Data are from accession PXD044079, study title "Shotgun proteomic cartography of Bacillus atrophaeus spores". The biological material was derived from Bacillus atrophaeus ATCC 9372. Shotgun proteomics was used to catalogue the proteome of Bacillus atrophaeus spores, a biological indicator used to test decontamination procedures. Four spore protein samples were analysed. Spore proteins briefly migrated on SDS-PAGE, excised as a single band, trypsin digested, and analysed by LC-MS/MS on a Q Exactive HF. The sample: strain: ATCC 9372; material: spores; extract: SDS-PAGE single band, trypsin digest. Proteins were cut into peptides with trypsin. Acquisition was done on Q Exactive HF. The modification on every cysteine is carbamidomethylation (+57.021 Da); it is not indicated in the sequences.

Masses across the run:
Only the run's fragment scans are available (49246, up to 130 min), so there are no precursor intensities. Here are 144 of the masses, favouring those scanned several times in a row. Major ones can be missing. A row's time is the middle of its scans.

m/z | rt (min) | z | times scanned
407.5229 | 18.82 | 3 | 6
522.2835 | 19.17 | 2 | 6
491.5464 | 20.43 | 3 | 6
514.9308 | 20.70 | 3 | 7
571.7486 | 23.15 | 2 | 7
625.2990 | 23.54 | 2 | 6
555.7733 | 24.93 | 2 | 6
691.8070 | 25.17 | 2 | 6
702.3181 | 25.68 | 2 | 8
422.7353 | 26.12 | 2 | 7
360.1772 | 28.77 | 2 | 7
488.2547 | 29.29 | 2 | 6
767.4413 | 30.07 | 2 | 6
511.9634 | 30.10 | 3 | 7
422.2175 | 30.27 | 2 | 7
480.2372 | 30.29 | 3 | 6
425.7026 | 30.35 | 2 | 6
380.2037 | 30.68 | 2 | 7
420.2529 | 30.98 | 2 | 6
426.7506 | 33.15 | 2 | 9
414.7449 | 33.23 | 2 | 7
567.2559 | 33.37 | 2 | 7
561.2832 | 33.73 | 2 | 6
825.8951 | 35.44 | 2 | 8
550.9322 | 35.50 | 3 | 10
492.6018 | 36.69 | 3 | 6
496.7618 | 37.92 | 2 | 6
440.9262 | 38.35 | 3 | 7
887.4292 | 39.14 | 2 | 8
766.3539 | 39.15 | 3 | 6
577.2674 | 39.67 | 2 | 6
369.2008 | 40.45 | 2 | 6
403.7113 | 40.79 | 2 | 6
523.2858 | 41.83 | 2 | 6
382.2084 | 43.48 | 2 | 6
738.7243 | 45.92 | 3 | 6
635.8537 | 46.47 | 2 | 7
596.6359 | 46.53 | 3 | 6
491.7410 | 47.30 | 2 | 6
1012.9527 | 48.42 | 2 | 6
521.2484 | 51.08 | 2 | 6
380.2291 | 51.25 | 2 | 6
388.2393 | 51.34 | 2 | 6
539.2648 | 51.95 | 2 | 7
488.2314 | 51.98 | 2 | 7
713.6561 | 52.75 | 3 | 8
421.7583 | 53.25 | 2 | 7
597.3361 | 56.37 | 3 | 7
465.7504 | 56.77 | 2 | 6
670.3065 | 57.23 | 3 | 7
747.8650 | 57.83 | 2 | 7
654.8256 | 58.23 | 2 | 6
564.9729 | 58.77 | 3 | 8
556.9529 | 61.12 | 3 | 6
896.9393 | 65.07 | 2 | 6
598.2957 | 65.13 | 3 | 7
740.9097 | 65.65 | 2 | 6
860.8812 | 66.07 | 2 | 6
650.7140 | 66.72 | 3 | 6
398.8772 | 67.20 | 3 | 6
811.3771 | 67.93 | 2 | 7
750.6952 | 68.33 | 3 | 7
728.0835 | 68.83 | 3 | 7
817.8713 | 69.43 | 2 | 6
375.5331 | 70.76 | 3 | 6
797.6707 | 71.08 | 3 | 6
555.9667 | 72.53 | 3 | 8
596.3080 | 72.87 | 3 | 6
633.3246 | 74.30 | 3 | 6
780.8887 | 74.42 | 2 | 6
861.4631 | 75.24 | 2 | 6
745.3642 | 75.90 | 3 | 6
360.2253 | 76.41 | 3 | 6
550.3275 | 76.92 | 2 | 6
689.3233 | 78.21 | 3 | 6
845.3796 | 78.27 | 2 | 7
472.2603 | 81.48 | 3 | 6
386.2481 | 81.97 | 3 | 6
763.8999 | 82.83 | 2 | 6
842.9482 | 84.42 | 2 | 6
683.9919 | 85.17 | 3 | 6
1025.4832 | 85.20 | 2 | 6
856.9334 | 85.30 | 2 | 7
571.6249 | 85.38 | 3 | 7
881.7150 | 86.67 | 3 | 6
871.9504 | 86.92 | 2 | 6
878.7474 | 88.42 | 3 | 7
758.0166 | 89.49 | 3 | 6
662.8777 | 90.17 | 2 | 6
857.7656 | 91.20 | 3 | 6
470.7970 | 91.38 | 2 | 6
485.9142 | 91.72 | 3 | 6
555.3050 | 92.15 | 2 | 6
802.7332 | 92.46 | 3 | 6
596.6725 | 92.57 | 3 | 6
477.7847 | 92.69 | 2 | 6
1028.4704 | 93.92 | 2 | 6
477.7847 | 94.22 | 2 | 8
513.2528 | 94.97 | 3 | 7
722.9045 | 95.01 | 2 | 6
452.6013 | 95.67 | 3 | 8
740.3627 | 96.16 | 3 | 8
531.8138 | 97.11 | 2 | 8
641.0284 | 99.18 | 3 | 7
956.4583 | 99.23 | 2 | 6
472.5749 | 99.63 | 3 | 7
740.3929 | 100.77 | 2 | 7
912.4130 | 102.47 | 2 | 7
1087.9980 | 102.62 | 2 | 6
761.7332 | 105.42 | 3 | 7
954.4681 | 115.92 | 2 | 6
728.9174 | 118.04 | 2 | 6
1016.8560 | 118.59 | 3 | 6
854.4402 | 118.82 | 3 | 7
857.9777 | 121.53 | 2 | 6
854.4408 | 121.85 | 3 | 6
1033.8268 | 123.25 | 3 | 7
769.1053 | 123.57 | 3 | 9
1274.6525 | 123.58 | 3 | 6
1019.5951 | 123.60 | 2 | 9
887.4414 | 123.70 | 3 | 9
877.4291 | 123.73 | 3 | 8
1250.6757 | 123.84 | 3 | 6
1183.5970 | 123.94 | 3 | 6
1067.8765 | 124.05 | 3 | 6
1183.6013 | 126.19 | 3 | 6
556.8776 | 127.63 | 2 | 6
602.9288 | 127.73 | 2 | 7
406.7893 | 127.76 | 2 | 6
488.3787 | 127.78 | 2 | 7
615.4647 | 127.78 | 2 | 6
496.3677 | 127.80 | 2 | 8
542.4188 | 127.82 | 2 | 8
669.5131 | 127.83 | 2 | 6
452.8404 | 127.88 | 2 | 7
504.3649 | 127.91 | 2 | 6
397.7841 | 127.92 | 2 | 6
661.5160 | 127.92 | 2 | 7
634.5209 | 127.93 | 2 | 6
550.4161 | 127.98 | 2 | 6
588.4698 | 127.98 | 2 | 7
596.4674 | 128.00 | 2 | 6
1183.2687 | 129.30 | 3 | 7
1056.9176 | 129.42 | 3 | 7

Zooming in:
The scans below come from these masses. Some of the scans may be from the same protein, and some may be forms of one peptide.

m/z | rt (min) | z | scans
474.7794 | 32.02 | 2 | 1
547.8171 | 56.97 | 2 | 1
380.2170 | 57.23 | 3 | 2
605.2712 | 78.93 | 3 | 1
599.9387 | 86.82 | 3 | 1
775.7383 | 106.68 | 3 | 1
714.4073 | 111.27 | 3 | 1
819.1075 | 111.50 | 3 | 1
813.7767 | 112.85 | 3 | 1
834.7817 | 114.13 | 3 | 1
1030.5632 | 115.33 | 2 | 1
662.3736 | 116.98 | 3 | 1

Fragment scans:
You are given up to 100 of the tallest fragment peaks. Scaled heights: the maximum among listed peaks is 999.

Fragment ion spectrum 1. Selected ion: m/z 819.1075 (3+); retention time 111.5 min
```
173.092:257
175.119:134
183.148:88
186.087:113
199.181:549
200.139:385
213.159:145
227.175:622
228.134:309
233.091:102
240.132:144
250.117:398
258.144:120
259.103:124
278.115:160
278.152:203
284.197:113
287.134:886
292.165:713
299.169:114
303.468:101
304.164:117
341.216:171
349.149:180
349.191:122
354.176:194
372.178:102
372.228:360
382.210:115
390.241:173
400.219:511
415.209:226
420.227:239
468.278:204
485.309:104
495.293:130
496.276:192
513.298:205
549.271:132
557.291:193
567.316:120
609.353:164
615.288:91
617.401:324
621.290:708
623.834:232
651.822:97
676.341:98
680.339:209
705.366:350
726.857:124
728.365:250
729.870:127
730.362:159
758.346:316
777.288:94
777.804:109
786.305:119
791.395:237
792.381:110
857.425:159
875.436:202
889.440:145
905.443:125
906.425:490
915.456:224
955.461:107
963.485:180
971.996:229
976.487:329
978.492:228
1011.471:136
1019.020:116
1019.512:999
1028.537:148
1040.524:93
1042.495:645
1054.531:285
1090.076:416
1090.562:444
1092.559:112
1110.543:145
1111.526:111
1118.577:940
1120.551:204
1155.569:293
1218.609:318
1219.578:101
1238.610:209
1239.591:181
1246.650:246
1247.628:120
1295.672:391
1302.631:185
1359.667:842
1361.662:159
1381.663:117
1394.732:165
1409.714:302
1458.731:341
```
Putative IDs:
1. TANILLNGSLVGFIGQVHPTM[Oxidation]EK	99%
Protein: Phenylalanine--tRNA ligase beta subunit (pheT, A0ABM5LZQ7)
Peak annotations:
- b2, 173.092
- y2-H2O, 258.144
- internal NGS, 259.103
- b3, 287.134
- internal ANI, 299.169
- internal VGF, 304.164
- internal NIL, 341.216
- b4-H2O, 382.210
- b4, 400.219
- a5, 485.309
- b5-H2O, 495.293
- b5-NH3, 496.276
- b5, 513.298
- y5-CH4SO, 557.291
- b6-NH3, 609.353
- y5, 621.290
- y11²⁺, 651.822
- y12²⁺, 680.339
- y13²⁺, 729.870
- y6, 758.346
- y7, 857.425
- y17²⁺, 915.456
- y18-NH3²⁺, 963.485
- y18²⁺, 971.996
- y9-CH4SO, 978.492
- y19²⁺, 1028.537
- y9, 1042.495
- b21²⁺, 1090.562
- y10, 1155.569
- y12-CH4SO, 1295.672
- y11, 1302.631
- y12, 1359.667
- y13-CH4SO, 1394.732
- y13, 1458.731
Apparently also in the isolation window: NYAASLVRDEVYVTFLAEHMK [z=3] - b2 278.115, y2 278.152, b3 349.149, y3 415.209, y5 615.288, y7 875.436, y8 976.487, b11 1218.609, y10 1238.610, b12 1381.663

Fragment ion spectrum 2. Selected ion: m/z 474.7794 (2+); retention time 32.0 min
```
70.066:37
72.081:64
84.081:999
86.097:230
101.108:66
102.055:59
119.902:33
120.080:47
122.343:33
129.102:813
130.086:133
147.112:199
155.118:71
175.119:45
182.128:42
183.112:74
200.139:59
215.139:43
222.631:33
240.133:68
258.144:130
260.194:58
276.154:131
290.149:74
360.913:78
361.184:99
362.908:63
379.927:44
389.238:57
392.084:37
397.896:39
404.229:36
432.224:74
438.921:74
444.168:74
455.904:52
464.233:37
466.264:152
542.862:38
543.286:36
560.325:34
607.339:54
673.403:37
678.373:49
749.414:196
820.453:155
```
Putative IDs:
1. KAAAFAIEK	99%
Protein: Phenylalanine--tRNA ligase beta subunit (pheT, A0ABM5LZQ7)
Peak annotations:
- imm. K-NH3, 84.081
- imm. L/I, 86.097
- a1, 101.108
- imm. E, 102.055
- imm. F, 120.080
- y1-H2O, 129.102
- y1-NH3, 130.086
- y1, 147.112
- b2-H2O, 182.128
- b2-NH3, 183.112
- b2, 200.139
- y2-H2O, 258.144
- y2, 276.154
- internal AAF, 290.149
- internal AAAF, 361.184
- y3, 389.238
- prec-NH3²⁺, 466.264
- b6-NH3, 543.286
- b6, 560.325
- y5, 607.339
- b7, 673.403
- y6, 678.373
- y7, 749.414
- y8, 820.453

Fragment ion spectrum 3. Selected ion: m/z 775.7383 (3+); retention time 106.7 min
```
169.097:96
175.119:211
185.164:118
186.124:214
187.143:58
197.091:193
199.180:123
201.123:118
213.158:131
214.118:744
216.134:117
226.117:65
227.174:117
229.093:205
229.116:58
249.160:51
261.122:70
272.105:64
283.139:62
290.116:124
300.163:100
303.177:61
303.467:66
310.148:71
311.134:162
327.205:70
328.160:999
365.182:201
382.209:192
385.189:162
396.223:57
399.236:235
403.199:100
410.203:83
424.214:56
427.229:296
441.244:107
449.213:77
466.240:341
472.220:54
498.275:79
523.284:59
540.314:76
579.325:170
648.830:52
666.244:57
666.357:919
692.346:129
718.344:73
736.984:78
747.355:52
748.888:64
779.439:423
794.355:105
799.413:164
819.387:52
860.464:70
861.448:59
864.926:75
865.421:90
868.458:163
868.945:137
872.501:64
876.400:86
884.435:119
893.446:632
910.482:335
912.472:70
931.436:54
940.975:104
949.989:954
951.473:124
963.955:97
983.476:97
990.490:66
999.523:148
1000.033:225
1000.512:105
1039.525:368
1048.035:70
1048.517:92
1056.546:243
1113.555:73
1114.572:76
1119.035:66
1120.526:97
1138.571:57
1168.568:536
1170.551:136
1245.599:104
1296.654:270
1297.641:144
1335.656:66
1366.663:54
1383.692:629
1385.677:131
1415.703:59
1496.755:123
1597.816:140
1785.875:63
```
Putative IDs:
1. VNNVLGMTISKEEMISIYQR	99%
Protein: Phenylalanine--tRNA ligase beta subunit (pheT, A0ABM5LZQ7)
Peak annotations:
- y1, 175.119
- internal VL-CO, 185.164
- a2, 186.124
- b2-NH3, 197.091
- internal IS, 201.123
- internal VL, 213.158
- b2, 214.118
- internal SK, 216.134
- internal NN, 229.093
- internal GMT-H2O, 272.105
- internal GMT, 290.116
- a3, 300.163
- y2, 303.177
- b3-H2O, 310.148
- b3-NH3, 311.134
- internal NVL, 327.205
- b3, 328.160
- a4, 399.236
- internal LGMT, 403.199
- b4-NH3, 410.203
- b4, 427.229
- internal NNVL, 441.244
- y3-NH3, 449.213
- y3, 466.240
- b5-NH3, 523.284
- b5, 540.314
- y4, 579.325
- y10²⁺, 648.830
- y5, 666.357
- y11²⁺, 692.346
- y12²⁺, 748.888
- y6, 779.439
- y13²⁺, 799.413
- y14²⁺, 864.926
- b16-NH3²⁺, 865.421
- y15-H2O²⁺, 884.435
- y15²⁺, 893.446
- y7, 910.482
- y16-H2O²⁺, 940.975
- y16²⁺, 949.989
- y17²⁺, 999.523
- y17²⁺ 13C, 1000.033
- y8, 1039.525
- y18-NH3²⁺, 1048.035
- y18²⁺, 1056.546
- y19²⁺, 1113.555
- y9, 1168.568
- y10, 1296.654
- y11-NH3, 1366.663
- y11, 1383.692
- b13, 1415.703
- y12, 1496.755
- y13, 1597.816
- y15, 1785.875

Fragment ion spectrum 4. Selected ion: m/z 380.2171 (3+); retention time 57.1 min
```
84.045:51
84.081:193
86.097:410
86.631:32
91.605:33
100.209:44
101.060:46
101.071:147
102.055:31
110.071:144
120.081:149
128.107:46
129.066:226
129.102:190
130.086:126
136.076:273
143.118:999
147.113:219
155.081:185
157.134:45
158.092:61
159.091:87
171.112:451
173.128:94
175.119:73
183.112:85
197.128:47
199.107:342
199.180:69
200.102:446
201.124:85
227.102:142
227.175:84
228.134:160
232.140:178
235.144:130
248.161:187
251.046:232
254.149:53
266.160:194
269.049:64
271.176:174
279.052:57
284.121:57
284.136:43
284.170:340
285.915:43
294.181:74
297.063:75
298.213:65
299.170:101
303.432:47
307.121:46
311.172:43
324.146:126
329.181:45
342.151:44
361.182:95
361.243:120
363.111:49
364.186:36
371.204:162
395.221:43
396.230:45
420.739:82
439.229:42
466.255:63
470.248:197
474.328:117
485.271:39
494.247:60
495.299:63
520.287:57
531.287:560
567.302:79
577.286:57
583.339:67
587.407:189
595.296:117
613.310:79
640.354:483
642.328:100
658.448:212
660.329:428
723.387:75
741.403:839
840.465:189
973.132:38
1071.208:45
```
Putative IDs:
1. VAGAVTGLWHK	99%
Protein: Phenylalanine--tRNA ligase beta subunit (pheT, A0ABM5LZQ7)
Peak annotations:
- imm. K-NH3, 84.081
- imm. L/I, 86.097
- imm. H, 110.071
- y1-H2O, 129.102
- y1-NH3, 130.086
- a2, 143.118
- y1, 147.113
- imm. W, 159.091
- b2, 171.112
- internal AGA, 200.102
- b3, 228.134
- y2-H2O, 266.160
- a4, 271.176
- y2, 284.170
- b4, 299.170
- internal GAVT, 329.181
- y6²⁺, 371.204
- y7²⁺, 420.739
- y3, 470.248
- internal GLWH, 494.247
- y10²⁺, 520.287
- y4, 583.339
- y5, 640.354
- y6-H2O, 723.387
- y6, 741.403
- y7, 840.465
Apparently also in the isolation window: VAIIITK [z=2] - y2 248.161, y3 361.243, y4 474.328, y5 587.407, y6 658.448

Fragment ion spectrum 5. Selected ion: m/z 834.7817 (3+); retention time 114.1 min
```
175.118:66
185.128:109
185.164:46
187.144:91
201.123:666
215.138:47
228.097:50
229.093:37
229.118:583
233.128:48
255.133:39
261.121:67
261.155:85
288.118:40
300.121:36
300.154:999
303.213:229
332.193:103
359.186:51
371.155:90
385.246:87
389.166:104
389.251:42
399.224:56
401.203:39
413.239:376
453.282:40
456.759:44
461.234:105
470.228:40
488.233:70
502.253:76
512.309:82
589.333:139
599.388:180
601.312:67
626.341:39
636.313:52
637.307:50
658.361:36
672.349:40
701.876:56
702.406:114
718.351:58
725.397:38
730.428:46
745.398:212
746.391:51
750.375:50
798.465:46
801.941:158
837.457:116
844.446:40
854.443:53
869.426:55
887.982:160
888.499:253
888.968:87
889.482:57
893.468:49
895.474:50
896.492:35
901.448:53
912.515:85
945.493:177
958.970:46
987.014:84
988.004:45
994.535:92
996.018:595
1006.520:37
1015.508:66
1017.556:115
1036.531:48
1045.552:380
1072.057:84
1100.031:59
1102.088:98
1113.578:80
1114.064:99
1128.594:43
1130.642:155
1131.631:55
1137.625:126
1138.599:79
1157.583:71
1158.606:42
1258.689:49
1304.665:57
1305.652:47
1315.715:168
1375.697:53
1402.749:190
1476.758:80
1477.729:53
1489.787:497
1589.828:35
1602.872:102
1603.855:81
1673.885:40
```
Putative IDs:
1. DIALVTDTAISSGQLESVIKEAGGK	99%
Protein: Phenylalanine--tRNA ligase beta subunit (pheT, A0ABM5LZQ7)
Peak annotations:
- internal IA, 185.128
- a2, 201.123
- b2, 229.118
- y3, 261.155
- internal DTA, 288.118
- b3, 300.154
- y4, 332.193
- a4, 385.246
- internal TDTA, 389.166
- internal DTAI, 401.203
- b4, 413.239
- y5, 461.234
- b5, 512.309
- y6, 589.333
- y13²⁺, 658.361
- y14²⁺, 701.876
- y7, 702.406
- y15²⁺, 745.398
- y16²⁺, 801.941
- y17²⁺, 837.457
- y18²⁺, 887.982
- y9, 888.499
- y19²⁺, 945.493
- y20-H2O²⁺, 987.014
- y20²⁺, 996.018
- y10, 1017.556
- y21-H2O²⁺, 1036.531
- y21²⁺, 1045.552
- y22²⁺, 1102.088
- y23-H2O²⁺, 1128.594
- y11, 1130.642
- y23²⁺, 1137.625
- y12, 1258.689
- y13, 1315.715
- y14, 1402.749
- y15, 1489.787
- y16, 1602.872
- y17, 1673.885

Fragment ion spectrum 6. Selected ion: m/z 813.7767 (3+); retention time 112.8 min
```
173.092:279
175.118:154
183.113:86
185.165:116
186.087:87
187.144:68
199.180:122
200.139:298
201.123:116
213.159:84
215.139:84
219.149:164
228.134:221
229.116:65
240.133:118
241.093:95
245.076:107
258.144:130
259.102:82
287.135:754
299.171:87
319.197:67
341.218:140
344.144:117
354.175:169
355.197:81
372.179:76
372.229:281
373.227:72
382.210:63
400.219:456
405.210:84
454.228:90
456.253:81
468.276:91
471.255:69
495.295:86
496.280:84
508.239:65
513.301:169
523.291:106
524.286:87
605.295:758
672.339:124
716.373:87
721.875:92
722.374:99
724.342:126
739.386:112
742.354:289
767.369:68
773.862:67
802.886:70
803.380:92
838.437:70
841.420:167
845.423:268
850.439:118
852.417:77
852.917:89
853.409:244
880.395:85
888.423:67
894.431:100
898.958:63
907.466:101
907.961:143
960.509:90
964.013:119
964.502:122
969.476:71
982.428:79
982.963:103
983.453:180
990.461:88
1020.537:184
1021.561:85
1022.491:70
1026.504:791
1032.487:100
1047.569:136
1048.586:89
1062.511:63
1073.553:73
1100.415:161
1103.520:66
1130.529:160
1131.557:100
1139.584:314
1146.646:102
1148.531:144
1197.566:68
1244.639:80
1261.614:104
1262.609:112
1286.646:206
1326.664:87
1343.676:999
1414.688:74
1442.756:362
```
Compared with scan 1, this peptide measures about 15.99 Da lighter. The peaks in common include that scan's b2, b3, b4 and b5. Shifted by that mass: scan 1's y5 to 605.295, y6 to 742.354, y7 to 841.420, y9 to 1026.504, y10 to 1139.584.
Putative IDs:
1. TANILLNGSLVGFIGQVHPTMEK	99%
Protein: Phenylalanine--tRNA ligase beta subunit (pheT, A0ABM5LZQ7)
Peak annotations:
- b2, 173.092
- internal SL-H2O, 183.113
- internal LV-CO, 185.165
- internal AN, 186.087
- internal NI-CO, 200.139
- internal SL, 201.123
- internal LV, 213.159
- internal NI, 228.134
- internal NGS-H2O, 241.093
- y2-H2O, 258.144
- internal NGS, 259.102
- b3, 287.135
- internal ANI, 299.171
- internal NIL, 341.218
- b4-H2O, 382.210
- b4, 400.219
- b5-H2O, 495.295
- b5-NH3, 496.280
- y4, 508.239
- b5, 513.301
- y5, 605.295
- y12²⁺, 672.339
- y13²⁺, 721.875
- y13²⁺ 13C, 722.374
- y6-H2O, 724.342
- y6, 742.354
- y7, 841.420
- y16²⁺, 850.439
- y17-NH3²⁺, 898.958
- y17²⁺, 907.466
- y17²⁺ 13C, 907.961
- y18²⁺, 964.013
- y8, 969.476
- y19²⁺, 1020.537
- y9, 1026.504
- y10, 1139.584
- y11, 1286.646
- y12-NH3, 1326.664
- y12, 1343.676
- y13, 1442.756

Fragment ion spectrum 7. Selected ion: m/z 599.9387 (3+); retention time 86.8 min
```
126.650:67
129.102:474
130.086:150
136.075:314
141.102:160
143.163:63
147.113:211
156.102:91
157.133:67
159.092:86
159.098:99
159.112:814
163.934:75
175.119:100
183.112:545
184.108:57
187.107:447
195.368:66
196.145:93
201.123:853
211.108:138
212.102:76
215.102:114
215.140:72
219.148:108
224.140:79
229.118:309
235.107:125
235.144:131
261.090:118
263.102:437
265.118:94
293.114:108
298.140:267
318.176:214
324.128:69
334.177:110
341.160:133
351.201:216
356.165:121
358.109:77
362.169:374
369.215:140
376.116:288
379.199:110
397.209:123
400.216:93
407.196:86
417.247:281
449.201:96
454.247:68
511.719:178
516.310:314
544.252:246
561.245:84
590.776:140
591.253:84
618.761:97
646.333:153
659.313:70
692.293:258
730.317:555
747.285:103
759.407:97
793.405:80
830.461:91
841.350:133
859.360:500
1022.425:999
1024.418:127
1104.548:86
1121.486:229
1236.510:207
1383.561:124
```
Putative IDs:
1. EVSVFDVYEGEHMEK	99%
Protein: Phenylalanine--tRNA ligase beta subunit (pheT, A0ABM5LZQ7)
Peak annotations:
- y1-H2O, 129.102
- y1-NH3, 130.086
- imm. Y, 136.075
- y1, 147.113
- internal VS-CO, 159.112
- internal VS, 187.107
- a2, 201.123
- b2-H2O, 211.108
- internal DV, 215.102
- b2, 229.118
- internal FD-CO, 235.107
- internal ME, 261.090
- internal FD, 263.102
- internal YE-CO, 265.118
- internal YE, 293.114
- b3-H2O, 298.140
- internal GEH, 324.128
- internal SVF, 334.177
- internal VFD, 362.169
- b4-H2O, 397.209
- y3, 407.196
- internal SVFD, 449.201
- y8²⁺, 511.719
- y4, 544.252
- y9²⁺, 561.245
- y10²⁺, 618.761
- b6-H2O, 659.313
- y11²⁺, 692.293
- y6, 730.317
- y7-H2O, 841.350
- y7, 859.360
- y8, 1022.425
- y9, 1121.486
- y10, 1236.510
- y11, 1383.561

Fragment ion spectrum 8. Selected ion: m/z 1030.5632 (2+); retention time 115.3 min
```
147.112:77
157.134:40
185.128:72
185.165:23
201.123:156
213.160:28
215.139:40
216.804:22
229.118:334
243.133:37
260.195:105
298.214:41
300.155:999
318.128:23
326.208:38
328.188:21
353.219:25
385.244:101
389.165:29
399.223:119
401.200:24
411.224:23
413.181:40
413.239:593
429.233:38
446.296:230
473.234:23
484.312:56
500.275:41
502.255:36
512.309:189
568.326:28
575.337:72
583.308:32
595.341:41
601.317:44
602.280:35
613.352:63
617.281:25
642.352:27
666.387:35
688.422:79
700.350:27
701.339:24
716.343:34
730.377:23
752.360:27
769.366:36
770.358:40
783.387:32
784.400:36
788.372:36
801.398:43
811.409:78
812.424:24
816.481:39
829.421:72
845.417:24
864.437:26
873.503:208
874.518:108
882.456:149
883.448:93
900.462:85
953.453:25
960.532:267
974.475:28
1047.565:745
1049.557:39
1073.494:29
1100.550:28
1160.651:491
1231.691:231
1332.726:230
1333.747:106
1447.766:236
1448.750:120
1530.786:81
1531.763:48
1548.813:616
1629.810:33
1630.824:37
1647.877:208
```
Relative to scan 5, the neutral mass is about 442.21 Da lighter. The peaks in common include scan 5's b2, b3, b4 and b5. Shifted by that mass: that scan's y7 to 260.195 (y2 here), y9 to 446.296 (y4 here), y10 to 575.337 (y5 here), y11 to 688.422 (y6 here), y12 to 816.481 (y7 here).
Putative IDs:
1. DIALVTDTAISSGQLESVIK	99%
Protein: Phenylalanine--tRNA ligase beta subunit (pheT, A0ABM5LZQ7)
Peak annotations:
- y1, 147.112
- internal IA-CO, 157.134
- internal IA, 185.128
- internal LV-CO, 185.165
- a2, 201.123
- internal LV, 213.160
- internal LE-CO, 215.139
- b2, 229.118
- internal LE, 243.133
- y2, 260.195
- internal IAL, 298.214
- b3, 300.155
- internal TDT, 318.128
- a4, 385.244
- internal TDTA, 389.165
- internal DTAI, 401.200
- b4, 413.239
- internal LVTD, 429.233
- y4, 446.296
- a5, 484.312
- b5, 512.309
- y5, 575.337
- b6-H2O, 595.341
- b6, 613.352
- y6, 688.422
- b8-H2O, 811.409
- y7, 816.481
- b8, 829.421
- y8, 873.503
- b9-H2O, 882.456
- b9, 900.462
- y9, 960.532
- y10, 1047.565
- y11, 1160.651
- y12, 1231.691
- y13, 1332.726
- y14, 1447.766
- y15-H2O, 1530.786
- y15, 1548.813
- y16, 1647.877

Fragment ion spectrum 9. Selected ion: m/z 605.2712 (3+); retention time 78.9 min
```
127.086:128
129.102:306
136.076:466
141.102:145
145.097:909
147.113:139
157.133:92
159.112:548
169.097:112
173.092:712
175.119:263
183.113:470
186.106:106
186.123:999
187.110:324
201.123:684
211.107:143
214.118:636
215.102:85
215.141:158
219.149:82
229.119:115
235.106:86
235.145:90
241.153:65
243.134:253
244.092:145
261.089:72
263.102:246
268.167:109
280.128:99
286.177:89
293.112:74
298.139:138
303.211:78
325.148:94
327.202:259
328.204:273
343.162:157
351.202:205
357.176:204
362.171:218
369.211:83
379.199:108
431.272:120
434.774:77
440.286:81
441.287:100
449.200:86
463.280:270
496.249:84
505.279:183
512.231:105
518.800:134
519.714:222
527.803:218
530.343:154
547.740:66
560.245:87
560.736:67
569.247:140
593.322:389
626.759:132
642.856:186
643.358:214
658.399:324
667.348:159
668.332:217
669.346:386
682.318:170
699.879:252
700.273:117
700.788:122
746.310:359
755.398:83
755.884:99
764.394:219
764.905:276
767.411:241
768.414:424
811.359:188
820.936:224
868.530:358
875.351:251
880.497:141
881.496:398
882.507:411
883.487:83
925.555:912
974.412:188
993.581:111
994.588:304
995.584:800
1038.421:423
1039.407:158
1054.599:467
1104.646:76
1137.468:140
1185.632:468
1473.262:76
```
Compared with scan 7, this peptide measures about 16.00 Da heavier. The peaks in common include scan 7's b2 and y1. Shifted by that mass, divided by the ion's charge: scan 7's y4 to 560.245, y6 to 746.310, y7 to 875.351, y8 to 1038.421, y8²⁺ to 519.714.
Putative IDs:
1. EVSVFDVYEGEHM[Oxidation]EK	90%
Protein: Phenylalanine--tRNA ligase beta subunit (pheT, A0ABM5LZQ7)
Peak annotations:
- y1-H2O, 129.102
- imm. Y, 136.076
- y1, 147.113
- a2, 201.123
- b2-H2O, 211.107
- b2, 229.119
- b3-H2O, 298.139
- y4-CH4SO, 496.249
- y8²⁺, 519.714
- y4, 560.245
- y9-NH3²⁺, 560.736
- y9²⁺, 569.247
- y10²⁺, 626.759
- y6-CH4SO, 682.318
- y6, 746.310
- y7-CH4SO, 811.359
- y7, 875.351
- y8-CH4SO, 974.412
- y8, 1038.421
- y9, 1137.468

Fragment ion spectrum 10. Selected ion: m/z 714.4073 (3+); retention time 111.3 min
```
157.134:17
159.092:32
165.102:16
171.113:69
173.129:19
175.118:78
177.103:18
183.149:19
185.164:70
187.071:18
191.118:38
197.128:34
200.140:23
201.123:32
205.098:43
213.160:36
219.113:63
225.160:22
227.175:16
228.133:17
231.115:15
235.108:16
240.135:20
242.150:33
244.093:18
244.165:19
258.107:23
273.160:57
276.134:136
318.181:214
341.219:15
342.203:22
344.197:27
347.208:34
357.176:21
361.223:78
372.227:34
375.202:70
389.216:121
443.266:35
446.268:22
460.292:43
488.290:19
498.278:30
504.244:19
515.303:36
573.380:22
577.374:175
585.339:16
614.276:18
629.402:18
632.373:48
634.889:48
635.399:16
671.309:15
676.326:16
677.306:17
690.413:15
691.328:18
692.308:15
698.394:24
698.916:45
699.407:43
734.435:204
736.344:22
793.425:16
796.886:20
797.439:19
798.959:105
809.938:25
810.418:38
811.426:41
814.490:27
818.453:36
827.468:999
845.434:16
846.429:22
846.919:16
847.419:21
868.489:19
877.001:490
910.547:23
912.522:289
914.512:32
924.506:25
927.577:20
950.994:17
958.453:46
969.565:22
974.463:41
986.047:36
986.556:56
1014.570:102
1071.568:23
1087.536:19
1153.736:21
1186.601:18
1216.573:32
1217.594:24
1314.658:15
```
Putative IDs:
1. LGFAVGEAQDLLIVTVPSRR	99%
Protein: Phenylalanine--tRNA ligase beta subunit (pheT, A0ABM5LZQ7)
Peak annotations:
- b2, 171.113
- internal VT-CO, 173.129
- y1, 175.118
- internal GF-CO, 177.103
- internal IV-CO, 185.164
- internal GE, 187.071
- internal FA-CO, 191.118
- internal VP, 197.128
- internal VT, 201.123
- internal GF, 205.098
- internal IV, 213.160
- internal FA, 219.113
- internal LL, 227.175
- internal AVG, 228.133
- internal QD, 244.093
- internal GEA, 258.107
- internal GFA, 276.134
- b3, 318.181
- internal DLL, 342.203
- internal QDL, 357.176
- a4, 361.223
- internal GFAV, 375.202
- b4, 389.216
- a5, 460.292
- b5, 488.290
- y4-NH3, 498.278
- y4, 515.303
- y10²⁺, 577.374
- y11²⁺, 634.889
- y12-NH3²⁺, 690.413
- y6-NH3, 698.394
- y12²⁺, 698.916
- y13²⁺, 734.435
- y14²⁺, 798.959
- y7, 814.490
- y15-H2O²⁺, 818.453
- y15²⁺, 827.468
- y16-NH3²⁺, 868.489
- y16²⁺, 877.001
- y8-NH3, 910.547
- y17²⁺, 912.522
- y8, 927.577
- y18²⁺, 986.047
- y18²⁺ 13C, 986.556
- y19²⁺, 1014.570
- y10, 1153.736

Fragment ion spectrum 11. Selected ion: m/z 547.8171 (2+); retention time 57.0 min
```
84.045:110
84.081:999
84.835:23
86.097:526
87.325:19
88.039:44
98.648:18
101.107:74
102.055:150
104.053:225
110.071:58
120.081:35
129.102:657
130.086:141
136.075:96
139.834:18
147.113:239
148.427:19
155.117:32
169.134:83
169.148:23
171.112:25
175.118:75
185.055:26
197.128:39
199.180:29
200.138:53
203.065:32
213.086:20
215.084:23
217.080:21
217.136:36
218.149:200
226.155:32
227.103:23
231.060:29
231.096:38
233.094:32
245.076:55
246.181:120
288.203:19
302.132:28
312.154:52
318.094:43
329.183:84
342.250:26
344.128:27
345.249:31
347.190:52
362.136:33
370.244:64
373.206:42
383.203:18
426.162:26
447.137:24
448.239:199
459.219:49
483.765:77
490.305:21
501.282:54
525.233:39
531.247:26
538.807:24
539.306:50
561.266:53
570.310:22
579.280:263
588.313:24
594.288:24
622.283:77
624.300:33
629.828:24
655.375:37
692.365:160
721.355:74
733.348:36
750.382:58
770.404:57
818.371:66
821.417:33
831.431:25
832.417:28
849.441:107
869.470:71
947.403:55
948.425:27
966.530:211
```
Putative IDs:
1. KPVDFYVVK	99%
Protein: Phenylalanine--tRNA ligase beta subunit (pheT, A0ABM5LZQ7)
Peak annotations:
- imm. K-NH3, 84.081
- imm. D, 88.039
- a1, 101.107
- imm. F, 120.081
- y1-H2O, 129.102
- y1-NH3, 130.086
- imm. Y, 136.075
- y1, 147.113
- b2, 226.155
- y2, 246.181
- internal PVD, 312.154
- y3, 345.249
- internal DFY, 426.162
- internal PVDF, 459.219
- y8²⁺, 483.765
- y4-H2O, 490.305
- internal VDFY, 525.233
- prec-H2O²⁺, 538.807
- prec-NH3²⁺, 539.306
- internal PVDFY, 622.283
- y5, 655.375
- internal PVDFYV, 721.355
- b6-NH3, 733.348
- b6, 750.382
- y6, 770.404
- b7-H2O, 831.431
- b7-NH3, 832.417
- b7, 849.441
- y7, 869.470
- y8, 966.530

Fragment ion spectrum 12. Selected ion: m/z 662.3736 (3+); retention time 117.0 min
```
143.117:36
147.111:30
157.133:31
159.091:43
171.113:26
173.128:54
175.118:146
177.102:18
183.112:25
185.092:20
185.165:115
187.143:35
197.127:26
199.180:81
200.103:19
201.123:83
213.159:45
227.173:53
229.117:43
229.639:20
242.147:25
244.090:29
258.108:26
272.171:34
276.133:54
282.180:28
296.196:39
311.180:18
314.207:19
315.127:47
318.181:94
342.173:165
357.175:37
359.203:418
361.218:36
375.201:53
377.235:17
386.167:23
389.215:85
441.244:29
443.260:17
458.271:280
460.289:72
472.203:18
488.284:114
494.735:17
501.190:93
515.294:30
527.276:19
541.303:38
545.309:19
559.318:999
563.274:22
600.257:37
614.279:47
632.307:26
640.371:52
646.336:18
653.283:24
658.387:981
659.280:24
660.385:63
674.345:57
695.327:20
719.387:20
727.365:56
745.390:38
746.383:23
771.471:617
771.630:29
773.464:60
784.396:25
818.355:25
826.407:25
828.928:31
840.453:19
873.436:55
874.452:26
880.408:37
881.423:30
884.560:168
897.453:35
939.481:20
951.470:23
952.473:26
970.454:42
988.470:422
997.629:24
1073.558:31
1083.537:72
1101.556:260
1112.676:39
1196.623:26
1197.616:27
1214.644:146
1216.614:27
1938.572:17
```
Compared with scan 10, this peptide measures about 156.10 Da lighter. The peaks in common include that scan's b2, b3, b4, b5 and y1. Shifted by that mass: that scan's y4 to 359.203 (y3 here), y7 to 658.387 (y6 here), y8 to 771.471 (y7 here), y10 to 997.629 (y9 here).
Putative IDs:
1. LGFAVGEAQDLLIVTVPSR	99%
Protein: Phenylalanine--tRNA ligase beta subunit (pheT, A0ABM5LZQ7)
Peak annotations:
- a2, 143.117
- b2, 171.113
- internal VT-CO, 173.128
- y1, 175.118
- internal VT-H2O, 183.112
- internal PS, 185.092
- internal IV-CO, 185.165
- internal VP, 197.127
- internal LL-CO, 199.180
- internal AQ, 200.103
- internal VT, 201.123
- internal IV, 213.159
- internal LL, 227.173
- internal DL, 229.117
- y4²⁺, 229.639
- internal QD, 244.090
- internal GEA, 258.108
- internal GFA, 276.133
- internal IVT-H2O, 296.196
- internal IVT, 314.207
- internal AQD, 315.127
- b3, 318.181
- y3-NH3, 342.173
- internal QDL, 357.175
- y3, 359.203
- internal GFAV, 375.201
- y7-H2O²⁺, 377.235
- internal GEAQ, 386.167
- b4, 389.215
- y4-NH3, 441.244
- y4, 458.271
- a5, 460.289
- b5, 488.284
- y5-H2O, 541.303
- b6, 545.309
- y5, 559.318
- y6-H2O, 640.371
- y6, 658.387
- b7, 674.345
- b8, 745.390
- y7, 771.471
- b9, 873.436
- y8, 884.560
- b10-H2O, 970.454
- b10, 988.470
- y9, 997.629
- a11, 1073.558
- b11-H2O, 1083.537
- b11, 1101.556
- y10, 1112.676
- b12-H2O, 1196.623
- b12-NH3, 1197.616
- b12, 1214.644

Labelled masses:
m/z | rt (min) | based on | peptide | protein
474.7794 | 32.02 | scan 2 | KAAAFAIEK | pheT
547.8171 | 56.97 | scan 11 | KPVDFYVVK | pheT
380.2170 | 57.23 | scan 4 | VAGAVTGLWHK | pheT
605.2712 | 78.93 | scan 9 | EVSVFDVYEGEHM[Oxidation]EK | pheT
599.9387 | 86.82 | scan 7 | EVSVFDVYEGEHMEK | pheT
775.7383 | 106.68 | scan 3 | VNNVLGMTISKEEMISIYQR | pheT
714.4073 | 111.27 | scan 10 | LGFAVGEAQDLLIVTVPSRR | pheT
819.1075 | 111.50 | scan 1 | TANILLNGSLVGFIGQVHPTM[Oxidation]EK | pheT
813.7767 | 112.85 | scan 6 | TANILLNGSLVGFIGQVHPTMEK | pheT
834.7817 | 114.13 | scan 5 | DIALVTDTAISSGQLESVIKEAGGK | pheT
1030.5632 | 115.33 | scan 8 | DIALVTDTAISSGQLESVIK | pheT
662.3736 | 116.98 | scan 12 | LGFAVGEAQDLLIVTVPSR | pheT

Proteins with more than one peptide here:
- Scans 1, 2, 3, 4, 5, 6, 7, 8, 9, 10, 11 and 12: 10 peptides of Phenylalanine--tRNA ligase beta subunit (pheT, A0ABM5LZQ7). These scans cover residues 421-460, 528-536, 600-610, 618-626, 657-679, 718-742 and 746-760 of its 804 residues.